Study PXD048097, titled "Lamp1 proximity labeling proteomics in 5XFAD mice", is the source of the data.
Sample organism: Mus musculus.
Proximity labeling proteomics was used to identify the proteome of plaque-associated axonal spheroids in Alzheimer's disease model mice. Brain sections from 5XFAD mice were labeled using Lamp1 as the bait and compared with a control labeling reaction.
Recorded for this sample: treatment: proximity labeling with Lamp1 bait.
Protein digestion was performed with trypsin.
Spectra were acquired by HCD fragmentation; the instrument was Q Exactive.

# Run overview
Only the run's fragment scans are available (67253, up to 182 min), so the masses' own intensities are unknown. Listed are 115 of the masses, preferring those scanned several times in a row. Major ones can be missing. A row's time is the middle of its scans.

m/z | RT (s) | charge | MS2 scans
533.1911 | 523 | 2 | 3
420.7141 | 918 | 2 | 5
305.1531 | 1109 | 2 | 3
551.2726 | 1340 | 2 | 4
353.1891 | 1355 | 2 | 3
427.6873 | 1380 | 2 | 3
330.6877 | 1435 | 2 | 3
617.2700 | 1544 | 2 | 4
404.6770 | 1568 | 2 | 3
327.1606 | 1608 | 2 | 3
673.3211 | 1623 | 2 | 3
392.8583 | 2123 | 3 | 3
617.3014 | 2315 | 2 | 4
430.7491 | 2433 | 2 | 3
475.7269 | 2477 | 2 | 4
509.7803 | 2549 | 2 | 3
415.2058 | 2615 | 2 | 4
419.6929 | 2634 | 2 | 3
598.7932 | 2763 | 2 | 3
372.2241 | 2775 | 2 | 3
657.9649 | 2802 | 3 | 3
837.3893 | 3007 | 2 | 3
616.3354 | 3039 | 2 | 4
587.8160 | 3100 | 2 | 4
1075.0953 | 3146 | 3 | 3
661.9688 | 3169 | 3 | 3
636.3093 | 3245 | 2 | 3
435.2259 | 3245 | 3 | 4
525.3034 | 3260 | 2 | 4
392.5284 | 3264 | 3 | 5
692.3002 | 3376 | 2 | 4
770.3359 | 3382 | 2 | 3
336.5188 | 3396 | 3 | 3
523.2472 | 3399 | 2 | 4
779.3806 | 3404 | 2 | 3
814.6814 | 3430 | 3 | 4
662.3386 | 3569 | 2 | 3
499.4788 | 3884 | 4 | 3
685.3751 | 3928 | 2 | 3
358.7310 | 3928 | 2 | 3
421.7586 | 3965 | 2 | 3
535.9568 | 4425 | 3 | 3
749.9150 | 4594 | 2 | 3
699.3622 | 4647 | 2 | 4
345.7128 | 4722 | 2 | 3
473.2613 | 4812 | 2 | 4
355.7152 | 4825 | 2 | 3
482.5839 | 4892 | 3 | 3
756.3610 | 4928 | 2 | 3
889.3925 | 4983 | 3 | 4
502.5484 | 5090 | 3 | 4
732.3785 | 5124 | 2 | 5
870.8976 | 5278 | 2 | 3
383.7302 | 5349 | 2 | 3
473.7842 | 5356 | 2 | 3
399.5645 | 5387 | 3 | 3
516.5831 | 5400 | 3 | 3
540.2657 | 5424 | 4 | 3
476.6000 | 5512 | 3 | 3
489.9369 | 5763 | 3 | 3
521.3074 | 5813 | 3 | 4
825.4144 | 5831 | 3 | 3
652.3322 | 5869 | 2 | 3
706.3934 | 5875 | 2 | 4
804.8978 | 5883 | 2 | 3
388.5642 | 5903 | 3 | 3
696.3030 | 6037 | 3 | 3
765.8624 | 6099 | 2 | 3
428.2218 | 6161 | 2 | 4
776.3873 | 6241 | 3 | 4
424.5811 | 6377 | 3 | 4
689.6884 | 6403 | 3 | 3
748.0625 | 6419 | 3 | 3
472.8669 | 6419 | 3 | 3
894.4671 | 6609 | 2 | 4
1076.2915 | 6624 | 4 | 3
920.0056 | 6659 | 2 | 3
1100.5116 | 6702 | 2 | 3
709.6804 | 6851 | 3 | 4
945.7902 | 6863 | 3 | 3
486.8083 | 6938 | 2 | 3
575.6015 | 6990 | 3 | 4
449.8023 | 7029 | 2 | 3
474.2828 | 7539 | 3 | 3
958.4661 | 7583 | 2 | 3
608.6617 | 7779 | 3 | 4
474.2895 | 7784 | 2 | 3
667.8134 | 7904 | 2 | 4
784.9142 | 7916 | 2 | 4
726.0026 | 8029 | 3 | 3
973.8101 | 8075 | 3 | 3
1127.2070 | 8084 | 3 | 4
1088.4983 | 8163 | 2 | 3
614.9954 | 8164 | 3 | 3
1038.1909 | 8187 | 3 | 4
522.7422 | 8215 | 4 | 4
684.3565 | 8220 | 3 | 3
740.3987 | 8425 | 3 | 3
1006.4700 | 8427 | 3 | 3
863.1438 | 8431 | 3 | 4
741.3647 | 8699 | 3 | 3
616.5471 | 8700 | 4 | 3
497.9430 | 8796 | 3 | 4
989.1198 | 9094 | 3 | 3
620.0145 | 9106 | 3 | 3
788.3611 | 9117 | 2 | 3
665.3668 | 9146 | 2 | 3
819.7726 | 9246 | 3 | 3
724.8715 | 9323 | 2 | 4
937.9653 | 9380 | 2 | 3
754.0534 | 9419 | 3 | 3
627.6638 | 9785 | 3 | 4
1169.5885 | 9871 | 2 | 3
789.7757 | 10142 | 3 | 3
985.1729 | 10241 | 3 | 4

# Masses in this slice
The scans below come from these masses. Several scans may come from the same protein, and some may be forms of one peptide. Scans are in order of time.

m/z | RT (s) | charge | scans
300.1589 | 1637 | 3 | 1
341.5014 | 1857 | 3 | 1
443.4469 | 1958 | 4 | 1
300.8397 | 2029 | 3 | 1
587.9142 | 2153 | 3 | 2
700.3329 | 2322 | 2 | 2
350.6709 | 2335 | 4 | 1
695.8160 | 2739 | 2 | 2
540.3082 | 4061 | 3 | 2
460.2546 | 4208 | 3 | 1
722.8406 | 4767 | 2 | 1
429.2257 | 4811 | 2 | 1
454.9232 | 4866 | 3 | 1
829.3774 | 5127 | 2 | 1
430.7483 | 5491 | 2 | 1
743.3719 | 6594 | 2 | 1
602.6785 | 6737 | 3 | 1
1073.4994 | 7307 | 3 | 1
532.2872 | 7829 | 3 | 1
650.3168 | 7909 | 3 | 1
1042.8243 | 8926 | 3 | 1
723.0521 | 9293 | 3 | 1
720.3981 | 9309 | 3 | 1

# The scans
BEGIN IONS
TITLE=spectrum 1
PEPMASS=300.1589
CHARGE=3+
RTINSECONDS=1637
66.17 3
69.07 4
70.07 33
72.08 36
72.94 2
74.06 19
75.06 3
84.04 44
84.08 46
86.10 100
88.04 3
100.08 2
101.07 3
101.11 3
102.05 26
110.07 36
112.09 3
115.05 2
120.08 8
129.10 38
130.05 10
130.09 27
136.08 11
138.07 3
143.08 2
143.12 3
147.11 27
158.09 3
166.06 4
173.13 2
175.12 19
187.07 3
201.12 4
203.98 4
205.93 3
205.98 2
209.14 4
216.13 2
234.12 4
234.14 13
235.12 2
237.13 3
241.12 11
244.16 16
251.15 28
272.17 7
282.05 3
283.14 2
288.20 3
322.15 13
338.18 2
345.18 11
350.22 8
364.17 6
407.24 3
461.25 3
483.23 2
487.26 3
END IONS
Candidate: LHVGEESK (prob. 95%)
Peak assignments: y1 = 147.11, y1^2 = 74.06, y2 = 234.14, b2 = 251.15, b3 = 350.22, b4 = 407.24, y1-H2O = 129.10, y1-NH3 = 130.09, y2-H2O = 216.13, y3-H2O = 345.18, GE internal = 187.07, HV-CO internal = 209.14, HV internal = 237.13, immonium V = 72.08, immonium E-H2O = 84.04, immonium K-NH3 = 84.08, immonium L/I = 86.10, immonium K = 101.11, immonium E = 102.05, immonium H = 110.07

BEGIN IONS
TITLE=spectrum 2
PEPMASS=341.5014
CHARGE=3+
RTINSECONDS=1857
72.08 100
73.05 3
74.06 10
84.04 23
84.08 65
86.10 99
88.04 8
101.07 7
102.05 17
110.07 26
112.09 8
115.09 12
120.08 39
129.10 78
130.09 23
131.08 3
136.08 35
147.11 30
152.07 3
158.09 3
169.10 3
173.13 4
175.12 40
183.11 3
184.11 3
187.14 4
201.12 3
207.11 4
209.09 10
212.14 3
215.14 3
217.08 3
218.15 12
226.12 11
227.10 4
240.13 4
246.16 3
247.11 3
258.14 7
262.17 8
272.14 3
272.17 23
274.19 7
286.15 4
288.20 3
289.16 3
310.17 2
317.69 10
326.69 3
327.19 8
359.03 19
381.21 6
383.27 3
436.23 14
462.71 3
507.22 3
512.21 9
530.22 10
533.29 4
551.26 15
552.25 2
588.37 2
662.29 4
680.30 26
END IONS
Candidate: VDKEDFNR (prob. 99%)
Peak assignments: y1 = 175.12, y2 = 289.16, y3 = 436.23, y4 = 551.26, y5 = 680.30, y1-NH3 = 158.09, y5-H2O = 662.29, immonium V = 72.08, immonium E-H2O = 84.04, immonium K-NH3 = 84.08, immonium D = 88.04, immonium E = 102.05, immonium R-NH3 = 112.09, immonium F = 120.08

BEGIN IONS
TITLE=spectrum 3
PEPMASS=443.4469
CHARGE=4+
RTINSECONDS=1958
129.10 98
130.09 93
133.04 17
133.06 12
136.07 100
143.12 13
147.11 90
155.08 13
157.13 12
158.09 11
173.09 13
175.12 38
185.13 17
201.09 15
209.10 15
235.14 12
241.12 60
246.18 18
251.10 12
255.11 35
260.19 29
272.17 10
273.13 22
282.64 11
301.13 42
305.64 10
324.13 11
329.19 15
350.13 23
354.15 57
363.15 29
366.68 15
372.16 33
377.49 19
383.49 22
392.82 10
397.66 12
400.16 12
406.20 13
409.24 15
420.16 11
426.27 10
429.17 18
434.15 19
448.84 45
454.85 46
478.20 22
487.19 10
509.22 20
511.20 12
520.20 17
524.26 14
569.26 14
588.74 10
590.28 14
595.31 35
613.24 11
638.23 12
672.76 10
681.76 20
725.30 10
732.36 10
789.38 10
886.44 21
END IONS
Candidate: HYAHTDC(cam)PGHADYVK (prob. 99%)
Peak assignments: y1 = 147.11, y2 = 246.18, y3 = 409.24, y4 = 524.26, y5 = 595.31, y6 = 732.36, y6^2 = 366.68, y7 = 789.38, y8 = 886.44, b2 = 301.13, b3 = 372.16, b4 = 509.22, b4^2 = 255.11, b5^2 = 305.64, b6 = 725.30, b6^2 = 363.15, b9^2 = 520.20, b10^2 = 588.74, b10^3 = 392.82, b12^2 = 681.76, b12^3 = 454.85, y1-H2O = 129.10, y1-NH3 = 130.09, b3-H2O = 354.15, b7-H2O^2 = 434.15, b9-H2O^2 = 511.20, b12-H2O^2 = 672.76, a2 = 273.13, PG internal = 155.08, AH internal = 209.10, HAD internal = 324.13, ADY internal = 350.13, PGHAD internal = 478.20, HADY internal = 487.19, immonium C(cam) = 133.04, immonium Y = 136.07

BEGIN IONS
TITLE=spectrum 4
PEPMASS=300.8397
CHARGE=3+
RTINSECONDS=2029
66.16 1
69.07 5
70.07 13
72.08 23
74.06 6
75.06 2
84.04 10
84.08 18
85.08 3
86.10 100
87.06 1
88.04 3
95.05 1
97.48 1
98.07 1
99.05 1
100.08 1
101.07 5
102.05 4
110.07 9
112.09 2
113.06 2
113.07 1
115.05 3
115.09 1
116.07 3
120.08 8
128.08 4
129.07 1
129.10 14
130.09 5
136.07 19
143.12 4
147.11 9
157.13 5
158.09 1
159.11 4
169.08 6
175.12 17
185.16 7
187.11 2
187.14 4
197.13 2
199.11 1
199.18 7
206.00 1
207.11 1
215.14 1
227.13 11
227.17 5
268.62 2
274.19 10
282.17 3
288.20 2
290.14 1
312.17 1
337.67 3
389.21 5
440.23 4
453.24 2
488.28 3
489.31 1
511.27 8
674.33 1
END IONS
Candidate: LIYAQHR (prob. 99%)
Peak assignments: y1 = 175.12, y2 = 312.17, y3 = 440.23, y4 = 511.27, y5 = 674.33, y5^2 = 337.67, b2 = 227.17, y1-NH3 = 158.09, a2 = 199.18, immonium Q-NH3 = 84.04, immonium L/I = 86.10, immonium Q = 101.07, immonium H = 110.07, immonium R-NH3 = 112.09, immonium Y = 136.07

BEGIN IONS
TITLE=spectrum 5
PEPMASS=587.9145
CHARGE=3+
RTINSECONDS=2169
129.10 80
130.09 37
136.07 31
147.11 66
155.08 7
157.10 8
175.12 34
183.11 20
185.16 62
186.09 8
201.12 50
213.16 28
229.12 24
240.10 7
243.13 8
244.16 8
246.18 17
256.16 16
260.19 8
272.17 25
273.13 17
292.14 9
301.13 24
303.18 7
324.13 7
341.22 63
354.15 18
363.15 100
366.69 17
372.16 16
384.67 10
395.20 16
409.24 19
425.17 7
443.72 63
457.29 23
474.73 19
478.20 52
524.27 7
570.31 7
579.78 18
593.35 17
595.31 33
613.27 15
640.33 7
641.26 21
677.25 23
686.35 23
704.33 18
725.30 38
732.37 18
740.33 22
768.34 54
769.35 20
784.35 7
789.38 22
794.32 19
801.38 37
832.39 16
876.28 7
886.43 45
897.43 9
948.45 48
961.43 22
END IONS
Against scan 3, the neutral mass is about 9.04 Da lighter. The peaks in common include scan 3's y2, y3, y4, y5, y6, y6^2, y7 and y8. Shifted by that mass, divided by the ion's charge: that scan's b12^2 to 677.25.
Candidate: HYAHTDC(triox)PGHADYVK (prob. 90%)
Peak assignments: y1 = 147.11, y2 = 246.18, y3 = 409.24, y4 = 524.27, y5 = 595.31, y6 = 732.37, y6^2 = 366.69, y7 = 789.38, y7^2 = 395.20, y8 = 886.43, y8^2 = 443.72, b2 = 301.13, b3 = 372.16, b6 = 725.30, b6^2 = 363.15, b7 = 876.28, b12^2 = 677.25, y1-H2O = 129.10, y1-NH3 = 130.09, b3-H2O = 354.15, a2 = 273.13, PGH internal = 292.14, HAD internal = 324.13, AHTD internal = 425.17, PGHAD internal = 478.20, PGHADY internal = 641.26, immonium Y = 136.07

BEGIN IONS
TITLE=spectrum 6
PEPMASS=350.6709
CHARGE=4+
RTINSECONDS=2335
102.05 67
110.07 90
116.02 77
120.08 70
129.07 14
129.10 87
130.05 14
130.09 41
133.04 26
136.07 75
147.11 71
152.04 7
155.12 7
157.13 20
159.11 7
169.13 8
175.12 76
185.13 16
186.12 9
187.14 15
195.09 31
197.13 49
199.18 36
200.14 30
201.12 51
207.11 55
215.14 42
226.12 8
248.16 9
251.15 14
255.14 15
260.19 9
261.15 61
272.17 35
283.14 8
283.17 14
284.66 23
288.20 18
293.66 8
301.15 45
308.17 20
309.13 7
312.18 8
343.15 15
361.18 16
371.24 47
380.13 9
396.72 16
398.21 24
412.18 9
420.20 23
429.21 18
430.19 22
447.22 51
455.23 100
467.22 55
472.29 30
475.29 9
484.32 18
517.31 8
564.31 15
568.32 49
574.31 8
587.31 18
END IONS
Candidate: KGDEC(cam)ELLGHNK (prob. 99%)
Peak assignments: y1 = 147.11, y2 = 261.15, y3 = 398.21, y4 = 455.23, y5 = 568.32, y5^2 = 284.66, b2 = 186.12, b3 = 301.15, b4 = 430.19, y1-H2O = 129.10, y1-NH3 = 130.09, y7-H2O^2 = 396.72, b3-H2O = 283.14, b4-H2O = 412.18, precursor^3 = 467.22, LGH internal = 308.17, GHN internal = 309.13, immonium E = 102.05, immonium H = 110.07, immonium C(cam) = 133.04

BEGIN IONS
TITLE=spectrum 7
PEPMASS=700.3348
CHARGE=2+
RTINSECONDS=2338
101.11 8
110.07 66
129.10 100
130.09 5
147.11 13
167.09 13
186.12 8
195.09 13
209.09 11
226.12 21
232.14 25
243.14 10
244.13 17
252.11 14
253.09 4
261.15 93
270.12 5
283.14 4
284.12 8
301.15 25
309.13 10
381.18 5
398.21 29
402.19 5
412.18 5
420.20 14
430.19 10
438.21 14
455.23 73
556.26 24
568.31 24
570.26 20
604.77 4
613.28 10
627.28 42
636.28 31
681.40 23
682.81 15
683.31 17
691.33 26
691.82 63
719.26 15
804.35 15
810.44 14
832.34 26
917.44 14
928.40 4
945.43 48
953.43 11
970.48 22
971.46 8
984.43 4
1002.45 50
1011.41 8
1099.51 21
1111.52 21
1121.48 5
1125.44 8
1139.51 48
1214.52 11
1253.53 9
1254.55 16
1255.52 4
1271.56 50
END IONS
Same neutral mass as scan 6, in a different charge state and at about the same time. Shared peaks include scan 6's b2, b3, b4, y1, y2, y3, y4 and y5.
Candidate: KGDEC(cam)ELLGHNK (prob. 99%)
Peak assignments: y1 = 147.11, y2 = 261.15, y3 = 398.21, y4 = 455.23, y5 = 568.31, y6 = 681.40, y7 = 810.44, y8 = 970.48, y9 = 1099.51, y11 = 1271.56, y11^2 = 636.28, b2 = 186.12, b3 = 301.15, b4 = 430.19, b6 = 719.26, b7 = 832.34, b8 = 945.43, b9 = 1002.45, b10 = 1139.51, b10^2 = 570.26, b11^2 = 627.28, y1-H2O = 129.10, y1-NH3 = 130.09, y2-H2O = 243.14, y2-NH3 = 244.13, y3-NH3 = 381.18, y4-NH3 = 438.21, b3-H2O = 283.14, b3-NH3 = 284.12, b4-H2O = 412.18, b8-NH3 = 928.40, b9-H2O = 984.43, a1 = 101.11, a7 = 804.35, a8 = 917.44, precursor-NH3^2 = 691.82, GH-CO internal = 167.09, GH internal = 195.09, HN internal = 252.11, GHN internal = 309.13, immonium H = 110.07

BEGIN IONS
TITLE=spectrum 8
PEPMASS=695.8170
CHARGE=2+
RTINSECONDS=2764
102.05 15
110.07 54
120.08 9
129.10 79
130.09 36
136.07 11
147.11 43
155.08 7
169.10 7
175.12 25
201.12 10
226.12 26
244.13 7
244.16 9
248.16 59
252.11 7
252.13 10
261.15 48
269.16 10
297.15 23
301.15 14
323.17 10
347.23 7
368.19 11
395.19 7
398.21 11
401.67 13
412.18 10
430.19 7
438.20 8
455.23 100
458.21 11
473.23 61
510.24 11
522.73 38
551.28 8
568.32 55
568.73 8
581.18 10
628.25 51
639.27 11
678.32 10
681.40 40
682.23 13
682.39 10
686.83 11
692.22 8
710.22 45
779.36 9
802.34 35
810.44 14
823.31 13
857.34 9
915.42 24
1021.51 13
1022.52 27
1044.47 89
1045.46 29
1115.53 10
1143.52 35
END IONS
Against scan 6, the neutral mass is about 9.04 Da lighter. Recurring here: scan 6's b3, b4, y1, y2, y3, y4 and y5.
Candidate: KGDEC(triox)ELLGHNK (prob. 90%)
Peak assignments: y1 = 147.11, y2 = 261.15, y3 = 398.21, y4 = 455.23, y5 = 568.32, y6 = 681.40, y7 = 810.44, b3 = 301.15, b4 = 430.19, b5 = 581.18, b6 = 710.22, b7 = 823.31, y1-H2O = 129.10, y1-NH3 = 130.09, y2-NH3 = 244.13, y4-NH3 = 438.20, y5-NH3 = 551.28, b2-NH3 = 169.10, b4-H2O = 412.18, b6-H2O = 692.22, a6 = 682.23, immonium E = 102.05, immonium H = 110.07

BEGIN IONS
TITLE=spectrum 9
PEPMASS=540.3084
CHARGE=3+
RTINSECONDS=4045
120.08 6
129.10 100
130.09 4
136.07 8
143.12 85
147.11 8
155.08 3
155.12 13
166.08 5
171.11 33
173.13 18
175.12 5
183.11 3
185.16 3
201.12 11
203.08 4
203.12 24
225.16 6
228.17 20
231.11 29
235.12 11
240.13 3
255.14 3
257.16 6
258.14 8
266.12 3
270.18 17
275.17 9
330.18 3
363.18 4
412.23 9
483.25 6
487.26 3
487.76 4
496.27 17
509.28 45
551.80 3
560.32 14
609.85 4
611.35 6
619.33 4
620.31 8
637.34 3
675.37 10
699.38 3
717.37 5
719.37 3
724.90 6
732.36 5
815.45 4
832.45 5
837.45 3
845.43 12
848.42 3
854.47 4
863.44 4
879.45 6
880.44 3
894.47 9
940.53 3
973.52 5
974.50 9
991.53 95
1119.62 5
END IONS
Candidate: GLVMVKPGSIQPHQK (prob. 99%)
Peak assignments: y1 = 147.11, y2 = 275.17, y3 = 412.23, y4 = 509.28, y4^2 = 255.14, y5 = 637.34, y7 = 837.45, y8 = 894.47, y9 = 991.53, y9^2 = 496.27, y10 = 1119.62, y10^2 = 560.32, y11^2 = 609.85, y12^2 = 675.37, y13^2 = 724.90, b2 = 171.11, b3 = 270.18, y1-H2O = 129.10, y1-NH3 = 130.09, y2-H2O = 257.16, y2-NH3 = 258.14, y5-NH3 = 620.31, y9-H2O = 973.52, y9-NH3 = 974.50, y9-H2O^2 = 487.26, y10-NH3^2 = 551.80, a2 = 143.12, PG internal = 155.08, SI-CO internal = 173.13, SI-H2O internal = 183.11, SI internal = 201.12, VM-CO internal = 203.12, VK internal = 228.17, VM internal = 231.11, PH internal = 235.12, HQ internal = 266.12, VMV internal = 330.18, QPH internal = 363.18, y9-H2O^2 isotope = 487.76

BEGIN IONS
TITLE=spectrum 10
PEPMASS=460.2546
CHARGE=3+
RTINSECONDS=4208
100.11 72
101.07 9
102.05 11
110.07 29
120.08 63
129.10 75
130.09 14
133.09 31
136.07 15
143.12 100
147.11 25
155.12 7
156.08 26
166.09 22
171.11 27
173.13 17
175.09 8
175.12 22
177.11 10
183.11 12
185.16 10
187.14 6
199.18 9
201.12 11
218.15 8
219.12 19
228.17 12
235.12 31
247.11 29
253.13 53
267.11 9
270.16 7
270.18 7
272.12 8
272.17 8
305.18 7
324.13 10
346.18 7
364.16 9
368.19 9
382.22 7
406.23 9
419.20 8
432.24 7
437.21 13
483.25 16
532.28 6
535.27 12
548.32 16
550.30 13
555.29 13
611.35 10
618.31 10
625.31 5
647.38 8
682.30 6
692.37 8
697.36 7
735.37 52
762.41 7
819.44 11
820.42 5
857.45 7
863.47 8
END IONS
Compared with scan 9, this peptide measures about 240.16 Da lighter. The peaks in common include scan 9's b2 and b3. Moved by the same mass, divided by the ion's charge: that scan's y12^2 to 555.29 (y10^2 here).
Candidate: GLVM(ox)VKPGSIQPH (prob. 99%)
Peak assignments: y1 = 156.08, y2 = 253.13, y7 = 735.37, y7^2 = 368.19, y8 = 863.47, y8^2 = 432.24, y10^2 = 555.29, b2 = 171.11, b3 = 270.18, y2-H2O = 235.12, y3-NH3 = 364.16, a2 = 143.12, VM(ox)V internal = 346.18, PGSIQ internal = 483.25, immonium Q = 101.07, immonium H = 110.07

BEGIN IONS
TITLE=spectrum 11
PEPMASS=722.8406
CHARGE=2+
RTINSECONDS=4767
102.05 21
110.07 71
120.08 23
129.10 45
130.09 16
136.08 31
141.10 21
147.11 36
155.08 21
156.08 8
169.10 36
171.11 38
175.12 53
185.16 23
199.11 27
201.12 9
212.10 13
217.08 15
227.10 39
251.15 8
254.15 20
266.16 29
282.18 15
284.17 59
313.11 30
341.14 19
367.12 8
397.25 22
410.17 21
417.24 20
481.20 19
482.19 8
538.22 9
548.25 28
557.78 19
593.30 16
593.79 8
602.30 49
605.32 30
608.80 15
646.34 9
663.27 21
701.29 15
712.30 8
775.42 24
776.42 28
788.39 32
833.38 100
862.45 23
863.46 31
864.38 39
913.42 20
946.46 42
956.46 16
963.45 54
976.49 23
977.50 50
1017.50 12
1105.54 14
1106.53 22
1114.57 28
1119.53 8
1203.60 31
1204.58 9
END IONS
Candidate: ESNPALGIDC(triox)LHK (prob. 90%)
Peak assignments: y1 = 147.11, y2 = 284.17, y3 = 397.25, y4 = 548.25, y5 = 663.27, y7 = 833.38, y8 = 946.46, y9 = 1017.50, y10 = 1114.57, y10^2 = 557.78, b2 = 217.08, y1-H2O = 129.10, y1-NH3 = 130.09, y2-H2O = 266.16, b3-H2O = 313.11, b4-H2O = 410.17, b5-H2O = 481.20, b5-NH3 = 482.19, a1 = 102.05, PAL internal = 282.18, immonium H = 110.07

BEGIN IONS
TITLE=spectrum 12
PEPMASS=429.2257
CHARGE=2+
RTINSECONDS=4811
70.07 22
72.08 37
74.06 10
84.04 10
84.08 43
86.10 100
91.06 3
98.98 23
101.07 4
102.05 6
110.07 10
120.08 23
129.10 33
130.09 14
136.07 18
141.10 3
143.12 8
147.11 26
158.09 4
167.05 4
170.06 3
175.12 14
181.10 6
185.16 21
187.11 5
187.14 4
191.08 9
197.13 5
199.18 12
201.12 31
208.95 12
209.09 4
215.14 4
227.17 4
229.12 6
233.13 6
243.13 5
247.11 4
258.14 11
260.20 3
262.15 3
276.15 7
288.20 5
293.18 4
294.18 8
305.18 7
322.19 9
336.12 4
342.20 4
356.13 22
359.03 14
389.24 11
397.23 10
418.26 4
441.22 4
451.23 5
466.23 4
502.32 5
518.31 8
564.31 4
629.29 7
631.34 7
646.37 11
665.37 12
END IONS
Candidate: (pyro)-QPM(ox)ILEK (prob. 99%)
Peak assignments: y1 = 147.11, y2 = 276.15, y3 = 389.24, y4 = 502.32, b2 = 209.09, b3 = 356.13, y1-H2O = 129.10, y1-NH3 = 130.09, y2-H2O = 258.14, y5-H2O = 631.34, b2-H2O = 191.08, a1 = 84.04, a2 = 181.10, precursor-CH4SO^2 = 397.23, immonium P = 70.07, immonium K-NH3 = 84.08, immonium L/I = 86.10, immonium Q = 101.07, immonium E = 102.05

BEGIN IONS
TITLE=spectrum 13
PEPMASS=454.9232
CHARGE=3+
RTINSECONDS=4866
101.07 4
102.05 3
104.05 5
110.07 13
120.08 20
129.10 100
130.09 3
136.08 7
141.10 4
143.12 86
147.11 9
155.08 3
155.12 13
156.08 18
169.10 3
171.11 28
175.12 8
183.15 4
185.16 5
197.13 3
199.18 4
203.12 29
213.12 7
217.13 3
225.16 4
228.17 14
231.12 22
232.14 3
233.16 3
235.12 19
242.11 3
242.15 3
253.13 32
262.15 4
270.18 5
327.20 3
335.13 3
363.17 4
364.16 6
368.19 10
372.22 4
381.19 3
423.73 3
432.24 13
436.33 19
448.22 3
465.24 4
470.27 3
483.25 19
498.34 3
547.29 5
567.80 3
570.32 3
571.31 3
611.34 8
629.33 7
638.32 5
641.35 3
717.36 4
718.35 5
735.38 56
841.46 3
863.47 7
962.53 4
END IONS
Relative to scan 10, the neutral mass is about 15.99 Da lighter. Recurring here: scan 10's b2, b3, y1, y2, y7, y7^2, y8 and y8^2. Shifted by that mass, divided by the ion's charge: that scan's y10^2 to 547.29.
Candidate: GLVMVKPGSIQPH (prob. 99%)
Peak assignments: y1 = 156.08, y2 = 253.13, y3 = 381.19, y6 = 638.32, y7 = 735.38, y7^2 = 368.19, y8 = 863.47, y8^2 = 432.24, y10^2 = 547.29, b2 = 171.11, b3 = 270.18, y2-H2O = 235.12, y3-H2O = 363.17, y3-NH3 = 364.16, y7-NH3 = 718.35, y8-NH3^2 = 423.73, a2 = 143.12, PG internal = 155.08, VM-CO internal = 203.12, VK internal = 228.17, VM internal = 231.12, PGS internal = 242.11, IQ internal = 242.15, PGSIQ internal = 483.25, immonium Q = 101.07, immonium M = 104.05, immonium H = 110.07

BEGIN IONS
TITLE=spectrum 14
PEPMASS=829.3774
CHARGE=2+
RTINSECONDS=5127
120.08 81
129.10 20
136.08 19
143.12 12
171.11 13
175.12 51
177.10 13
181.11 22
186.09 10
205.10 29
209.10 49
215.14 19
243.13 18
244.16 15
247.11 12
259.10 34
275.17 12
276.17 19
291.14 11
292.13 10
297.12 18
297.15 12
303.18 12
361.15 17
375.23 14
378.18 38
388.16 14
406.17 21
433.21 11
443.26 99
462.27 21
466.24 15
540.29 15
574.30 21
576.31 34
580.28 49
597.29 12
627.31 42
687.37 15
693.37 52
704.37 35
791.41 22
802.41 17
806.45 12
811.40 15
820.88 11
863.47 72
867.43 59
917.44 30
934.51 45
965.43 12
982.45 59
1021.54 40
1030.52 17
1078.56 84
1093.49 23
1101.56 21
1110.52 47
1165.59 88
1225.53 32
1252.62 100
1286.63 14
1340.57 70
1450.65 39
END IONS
Candidate: FGIDDQDYQNSVTR (prob. 99%)
Peak assignments: y1 = 175.12, y2 = 276.17, y3 = 375.23, y4 = 462.27, y5 = 576.31, y6 = 704.37, y7 = 867.43, y8 = 982.45, y9 = 1110.52, y10 = 1225.53, y11 = 1340.57, b2 = 205.10, b4 = 433.21, y8-NH3 = 965.43, y9-NH3 = 1093.49, a2 = 177.10, YQN internal = 406.17, immonium F = 120.08, immonium Y = 136.08

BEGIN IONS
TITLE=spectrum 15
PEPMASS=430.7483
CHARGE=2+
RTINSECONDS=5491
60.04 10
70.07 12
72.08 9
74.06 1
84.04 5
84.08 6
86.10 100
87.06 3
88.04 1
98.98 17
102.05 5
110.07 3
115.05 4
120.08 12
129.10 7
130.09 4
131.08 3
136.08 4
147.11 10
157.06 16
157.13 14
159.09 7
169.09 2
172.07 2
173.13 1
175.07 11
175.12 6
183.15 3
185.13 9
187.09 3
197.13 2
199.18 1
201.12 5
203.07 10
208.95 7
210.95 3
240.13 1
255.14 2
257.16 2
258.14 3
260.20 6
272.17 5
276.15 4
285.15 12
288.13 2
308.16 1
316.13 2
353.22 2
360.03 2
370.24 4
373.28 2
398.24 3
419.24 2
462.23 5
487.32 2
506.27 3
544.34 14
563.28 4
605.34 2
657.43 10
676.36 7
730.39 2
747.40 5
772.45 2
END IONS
Candidate: LALTWEK (prob. 99%)
Peak assignments: y1 = 147.11, y2 = 276.15, y3 = 462.23, y4 = 563.28, y5 = 676.36, y6 = 747.40, b2 = 185.13, y1-H2O = 129.10, y1-NH3 = 130.09, y2-H2O = 258.14, a2 = 157.13, TW internal = 288.13, WE internal = 316.13, immonium T = 74.06, immonium E-H2O = 84.04, immonium K-NH3 = 84.08, immonium L/I = 86.10, immonium E = 102.05, immonium W = 159.09

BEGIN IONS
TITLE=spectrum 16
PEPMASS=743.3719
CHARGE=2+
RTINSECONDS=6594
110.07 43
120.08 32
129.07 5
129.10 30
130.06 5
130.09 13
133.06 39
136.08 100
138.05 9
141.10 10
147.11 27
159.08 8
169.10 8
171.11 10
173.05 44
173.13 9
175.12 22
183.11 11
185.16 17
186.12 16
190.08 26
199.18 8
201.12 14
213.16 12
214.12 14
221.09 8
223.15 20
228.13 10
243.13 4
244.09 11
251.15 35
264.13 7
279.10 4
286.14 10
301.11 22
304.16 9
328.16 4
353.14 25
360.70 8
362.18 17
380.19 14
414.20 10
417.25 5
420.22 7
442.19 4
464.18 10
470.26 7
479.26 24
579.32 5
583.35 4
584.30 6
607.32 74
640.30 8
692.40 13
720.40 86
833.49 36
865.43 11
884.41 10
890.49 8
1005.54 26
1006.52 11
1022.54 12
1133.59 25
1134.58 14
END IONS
Candidate: unidentified

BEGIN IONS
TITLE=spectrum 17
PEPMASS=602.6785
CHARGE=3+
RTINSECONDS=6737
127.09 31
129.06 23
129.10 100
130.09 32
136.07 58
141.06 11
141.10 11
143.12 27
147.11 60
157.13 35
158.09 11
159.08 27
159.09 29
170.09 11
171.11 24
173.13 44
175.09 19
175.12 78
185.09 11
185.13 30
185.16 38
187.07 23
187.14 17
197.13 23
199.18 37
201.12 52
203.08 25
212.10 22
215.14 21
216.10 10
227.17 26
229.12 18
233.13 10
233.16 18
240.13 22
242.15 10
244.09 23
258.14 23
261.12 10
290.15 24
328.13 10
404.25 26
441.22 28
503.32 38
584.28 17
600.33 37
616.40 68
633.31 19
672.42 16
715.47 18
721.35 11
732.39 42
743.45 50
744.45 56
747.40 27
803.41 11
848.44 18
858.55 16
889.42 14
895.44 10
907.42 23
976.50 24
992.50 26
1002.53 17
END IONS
Candidate: KLGSDVFTQNVIVGTVK with an M+1 precursor (prob. 99%)
Peak assignments: y1 = 147.11, y4 = 404.25, y5 = 503.32, y6 = 616.40, y7 = 715.47, b6 = 600.33, b7 = 747.40, b8 = 848.44, b9 = 976.50, y1-H2O = 129.10, y1-NH3 = 130.09, b3-H2O^2 = 141.10, LGS-H2O internal = 240.13, LGS internal = 258.14

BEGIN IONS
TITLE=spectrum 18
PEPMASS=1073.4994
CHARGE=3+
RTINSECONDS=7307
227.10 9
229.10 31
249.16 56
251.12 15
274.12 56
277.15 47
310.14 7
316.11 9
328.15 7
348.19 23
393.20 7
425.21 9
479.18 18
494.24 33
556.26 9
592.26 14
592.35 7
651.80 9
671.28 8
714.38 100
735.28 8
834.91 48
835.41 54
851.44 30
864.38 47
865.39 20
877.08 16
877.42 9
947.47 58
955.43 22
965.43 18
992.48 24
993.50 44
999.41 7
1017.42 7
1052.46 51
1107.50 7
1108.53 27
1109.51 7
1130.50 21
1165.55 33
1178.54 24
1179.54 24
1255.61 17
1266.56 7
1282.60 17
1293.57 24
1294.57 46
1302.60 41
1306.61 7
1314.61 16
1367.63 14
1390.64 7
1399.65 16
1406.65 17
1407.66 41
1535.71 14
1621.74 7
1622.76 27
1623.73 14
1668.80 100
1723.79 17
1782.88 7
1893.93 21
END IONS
Candidate: AAMFPETLDEGM(ox)QIPSTQFDAAHPTNVQR (prob. 90%)
Peak assignments: y6 = 714.38, y7 = 851.44, y11 = 1255.61, y15 = 1668.80, y15^2 = 834.91, y21^2 = 1179.54, y25^2 = 1399.65, b3 = 274.12, y25-H2O^2 = 1390.64, PET-H2O internal = 310.14, PET internal = 328.15, PETLD internal = 556.26, y15^2 isotope = 835.41

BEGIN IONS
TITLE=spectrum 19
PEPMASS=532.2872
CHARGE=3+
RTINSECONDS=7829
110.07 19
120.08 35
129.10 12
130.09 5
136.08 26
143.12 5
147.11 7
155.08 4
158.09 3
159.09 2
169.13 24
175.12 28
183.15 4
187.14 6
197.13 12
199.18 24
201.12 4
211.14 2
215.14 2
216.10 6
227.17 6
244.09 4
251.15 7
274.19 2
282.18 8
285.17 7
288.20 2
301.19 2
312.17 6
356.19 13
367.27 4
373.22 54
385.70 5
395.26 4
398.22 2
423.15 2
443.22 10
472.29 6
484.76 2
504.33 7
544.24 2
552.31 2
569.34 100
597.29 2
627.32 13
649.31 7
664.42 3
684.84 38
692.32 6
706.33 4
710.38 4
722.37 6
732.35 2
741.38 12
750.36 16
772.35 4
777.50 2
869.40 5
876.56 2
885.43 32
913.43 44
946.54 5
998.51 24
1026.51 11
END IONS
Candidate: LLDAVDTYIPVPTR with a sodium ion in place of a proton (+21.982 Da) (unlocalised) (prob. 90%)
Peak assignments: y1 = 175.12, y3 = 373.22, y4 = 472.29, y5 = 569.34, y5^2 = 285.17, y8 = 946.54, y11^2 = 627.32, y12^2 = 684.84, y13^2 = 741.38, b2 = 227.17, b6 = 649.31, b7 = 750.36, b8 = 913.43, b9 = 1026.51, y1-NH3 = 158.09, y3-NH3 = 356.19, y5-NH3 = 552.31, y6-H2O = 664.42, b7-H2O = 732.35, a2 = 199.18, a8 = 885.43, a9 = 998.51, PV-CO internal = 169.13, IP-CO internal = 183.15, PV internal = 197.13, IP internal = 211.14, immonium Y = 136.08

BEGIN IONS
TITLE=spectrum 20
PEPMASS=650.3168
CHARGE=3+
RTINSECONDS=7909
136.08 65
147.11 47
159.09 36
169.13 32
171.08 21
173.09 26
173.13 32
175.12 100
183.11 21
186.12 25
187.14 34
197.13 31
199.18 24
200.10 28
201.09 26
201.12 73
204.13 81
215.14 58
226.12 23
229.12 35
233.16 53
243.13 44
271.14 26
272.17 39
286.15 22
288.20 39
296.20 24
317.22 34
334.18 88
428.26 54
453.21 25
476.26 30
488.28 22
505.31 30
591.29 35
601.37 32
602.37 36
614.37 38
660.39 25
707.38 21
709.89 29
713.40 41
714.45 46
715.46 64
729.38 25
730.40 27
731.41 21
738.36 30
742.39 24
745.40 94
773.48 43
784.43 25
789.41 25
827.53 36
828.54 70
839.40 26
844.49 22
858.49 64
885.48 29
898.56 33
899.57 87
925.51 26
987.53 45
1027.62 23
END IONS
Candidate: GSNDM(ox)QYQHVIETLIGK (prob. 65%)
Peak assignments: y1 = 147.11, y2 = 204.13, y3 = 317.22, y6 = 660.39, y7 = 773.48, y9^2 = 505.31, y2-H2O = 186.12, y8-NH3^2 = 428.26, immonium Y = 136.08
Probable co-eluting peptide: EAAQALLLAELR (2+), giving y1 = 175.12, b2 = 201.09, y2 = 288.20, y4 = 488.28, y5 = 601.37, y6 = 714.45, y7 = 827.53

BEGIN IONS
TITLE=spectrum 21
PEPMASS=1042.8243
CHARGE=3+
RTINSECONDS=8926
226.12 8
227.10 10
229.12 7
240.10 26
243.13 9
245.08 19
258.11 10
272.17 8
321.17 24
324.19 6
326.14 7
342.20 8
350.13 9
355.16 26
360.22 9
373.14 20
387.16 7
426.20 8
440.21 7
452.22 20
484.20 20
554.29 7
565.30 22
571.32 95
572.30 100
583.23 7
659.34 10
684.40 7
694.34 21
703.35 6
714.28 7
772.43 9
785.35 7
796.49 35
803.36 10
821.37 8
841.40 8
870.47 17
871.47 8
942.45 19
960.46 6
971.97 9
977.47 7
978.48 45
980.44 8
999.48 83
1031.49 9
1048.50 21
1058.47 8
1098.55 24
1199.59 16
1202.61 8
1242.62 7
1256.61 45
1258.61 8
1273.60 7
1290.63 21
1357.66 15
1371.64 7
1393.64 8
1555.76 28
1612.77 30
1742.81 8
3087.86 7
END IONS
Candidate: EQFDSLTPLPEQEGPTTGTVGTFELMSSK (prob. 90%)
Peak assignments: y3 = 321.17, y4 = 452.22, y5 = 565.30, y6 = 694.34, y7 = 841.40, y8 = 942.45, y9 = 999.48, y10 = 1098.55, y11 = 1199.59, y12 = 1256.61, y13 = 1357.66, y15 = 1555.76, y16 = 1612.77, y20^2 = 1048.50, b2 = 258.11, b7 = 821.37, b9 = 1031.49, b2-H2O = 240.10, b3-H2O = 387.16, b7-H2O = 803.36, PE internal = 227.10, EL internal = 243.13, FDS internal = 350.13, PEQ internal = 355.16, PEQE internal = 484.20

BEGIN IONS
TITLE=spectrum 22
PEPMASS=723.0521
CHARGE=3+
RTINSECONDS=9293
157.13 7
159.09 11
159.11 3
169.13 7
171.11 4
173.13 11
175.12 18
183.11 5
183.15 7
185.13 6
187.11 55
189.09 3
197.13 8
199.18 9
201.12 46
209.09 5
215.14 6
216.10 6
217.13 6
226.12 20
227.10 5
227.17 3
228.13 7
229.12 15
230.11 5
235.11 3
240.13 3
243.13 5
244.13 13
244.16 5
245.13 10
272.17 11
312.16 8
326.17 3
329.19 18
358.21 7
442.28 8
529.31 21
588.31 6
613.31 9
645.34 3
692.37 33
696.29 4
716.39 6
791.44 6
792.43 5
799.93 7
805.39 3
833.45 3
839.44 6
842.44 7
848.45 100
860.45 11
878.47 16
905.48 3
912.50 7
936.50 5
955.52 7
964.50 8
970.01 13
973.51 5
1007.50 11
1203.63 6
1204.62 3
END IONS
Candidate: unknown

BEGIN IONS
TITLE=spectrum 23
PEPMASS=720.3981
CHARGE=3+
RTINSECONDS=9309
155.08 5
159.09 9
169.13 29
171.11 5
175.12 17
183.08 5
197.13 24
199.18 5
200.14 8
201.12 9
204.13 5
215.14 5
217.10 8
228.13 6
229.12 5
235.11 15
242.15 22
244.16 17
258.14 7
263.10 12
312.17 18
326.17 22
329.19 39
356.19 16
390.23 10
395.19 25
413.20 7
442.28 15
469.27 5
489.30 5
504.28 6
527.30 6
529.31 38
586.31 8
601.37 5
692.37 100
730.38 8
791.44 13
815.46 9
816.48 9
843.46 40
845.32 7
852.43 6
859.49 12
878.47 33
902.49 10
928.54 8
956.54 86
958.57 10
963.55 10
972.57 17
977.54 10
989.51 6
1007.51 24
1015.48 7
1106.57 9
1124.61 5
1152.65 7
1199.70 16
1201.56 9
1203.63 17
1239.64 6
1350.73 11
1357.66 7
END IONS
Candidate: not identified

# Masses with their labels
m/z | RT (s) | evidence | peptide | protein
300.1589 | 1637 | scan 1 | LHVGEESK | Pip4k2b
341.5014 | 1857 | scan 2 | VDKEDFNR | Rapgef4
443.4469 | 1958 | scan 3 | HYAHTDC(cam)PGHADYVK | Tufm
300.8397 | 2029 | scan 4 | LIYAQHR | Wdr81
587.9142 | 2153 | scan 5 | HYAHTDC(triox)PGHADYVK | Tufm
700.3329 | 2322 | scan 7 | KGDEC(cam)ELLGHNK | Tufm
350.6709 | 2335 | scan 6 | KGDEC(cam)ELLGHNK | Tufm
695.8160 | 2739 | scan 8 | KGDEC(triox)ELLGHNK | Tufm
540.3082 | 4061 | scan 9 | GLVMVKPGSIQPHQK | Tufm
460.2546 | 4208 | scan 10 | GLVM(ox)VKPGSIQPH | Tufm
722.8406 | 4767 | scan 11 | ESNPALGIDC(triox)LHK | Cct5
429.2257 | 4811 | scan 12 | (pyro)-QPM(ox)ILEK | Tufm
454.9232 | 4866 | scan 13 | GLVMVKPGSIQPH | Tufm
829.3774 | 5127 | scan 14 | FGIDDQDYQNSVTR | Pip4k2b
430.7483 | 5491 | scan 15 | LALTWEK | Rapgef4
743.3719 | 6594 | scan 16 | unassigned | -
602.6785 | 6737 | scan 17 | KLGSDVFTQNVIVGTVK with an M+1 precursor | Pnpla8
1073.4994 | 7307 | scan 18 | AAMFPETLDEGM(ox)QIPSTQFDAAHPTNVQR | Ctnnb1
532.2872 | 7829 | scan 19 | LLDAVDTYIPVPTR + a sodium ion in place of a proton (+21.982 Da) (site open) | Tufm
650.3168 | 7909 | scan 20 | GSNDM(ox)QYQHVIETLIGK (uncertain) | Cct5, if the peptide is right
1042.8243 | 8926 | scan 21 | EQFDSLTPLPEQEGPTTGTVGTFELMSSK | Rapgef4
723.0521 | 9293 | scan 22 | unassigned | -
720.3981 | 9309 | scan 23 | unassigned | -

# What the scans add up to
- Scans 1 and 14: 2 peptides of Phosphatidylinositol 5-phosphate 4-kinase type-2 beta (Pip4k2b, Q80XI4). These scans cover residues 110-123 and 250-257 of its 416 residues.
- Scans 2, 15 and 21: 3 peptides of Rap guanine nucleotide exchange factor 4 (Rapgef4, Q9EQZ6). These scans cover residues 448-455, 746-774 and 878-884 of its 1011 residues.
- Scans 3, 5, 6, 7, 8, 9, 10, 12, 13 and 19: 6 peptides of Elongation factor Tu, mitochondrial (Tufm, Q8BFR5). These scans cover residues 121-135, 239-252, 286-297, 337-351 and 412-418 of its 452 residues.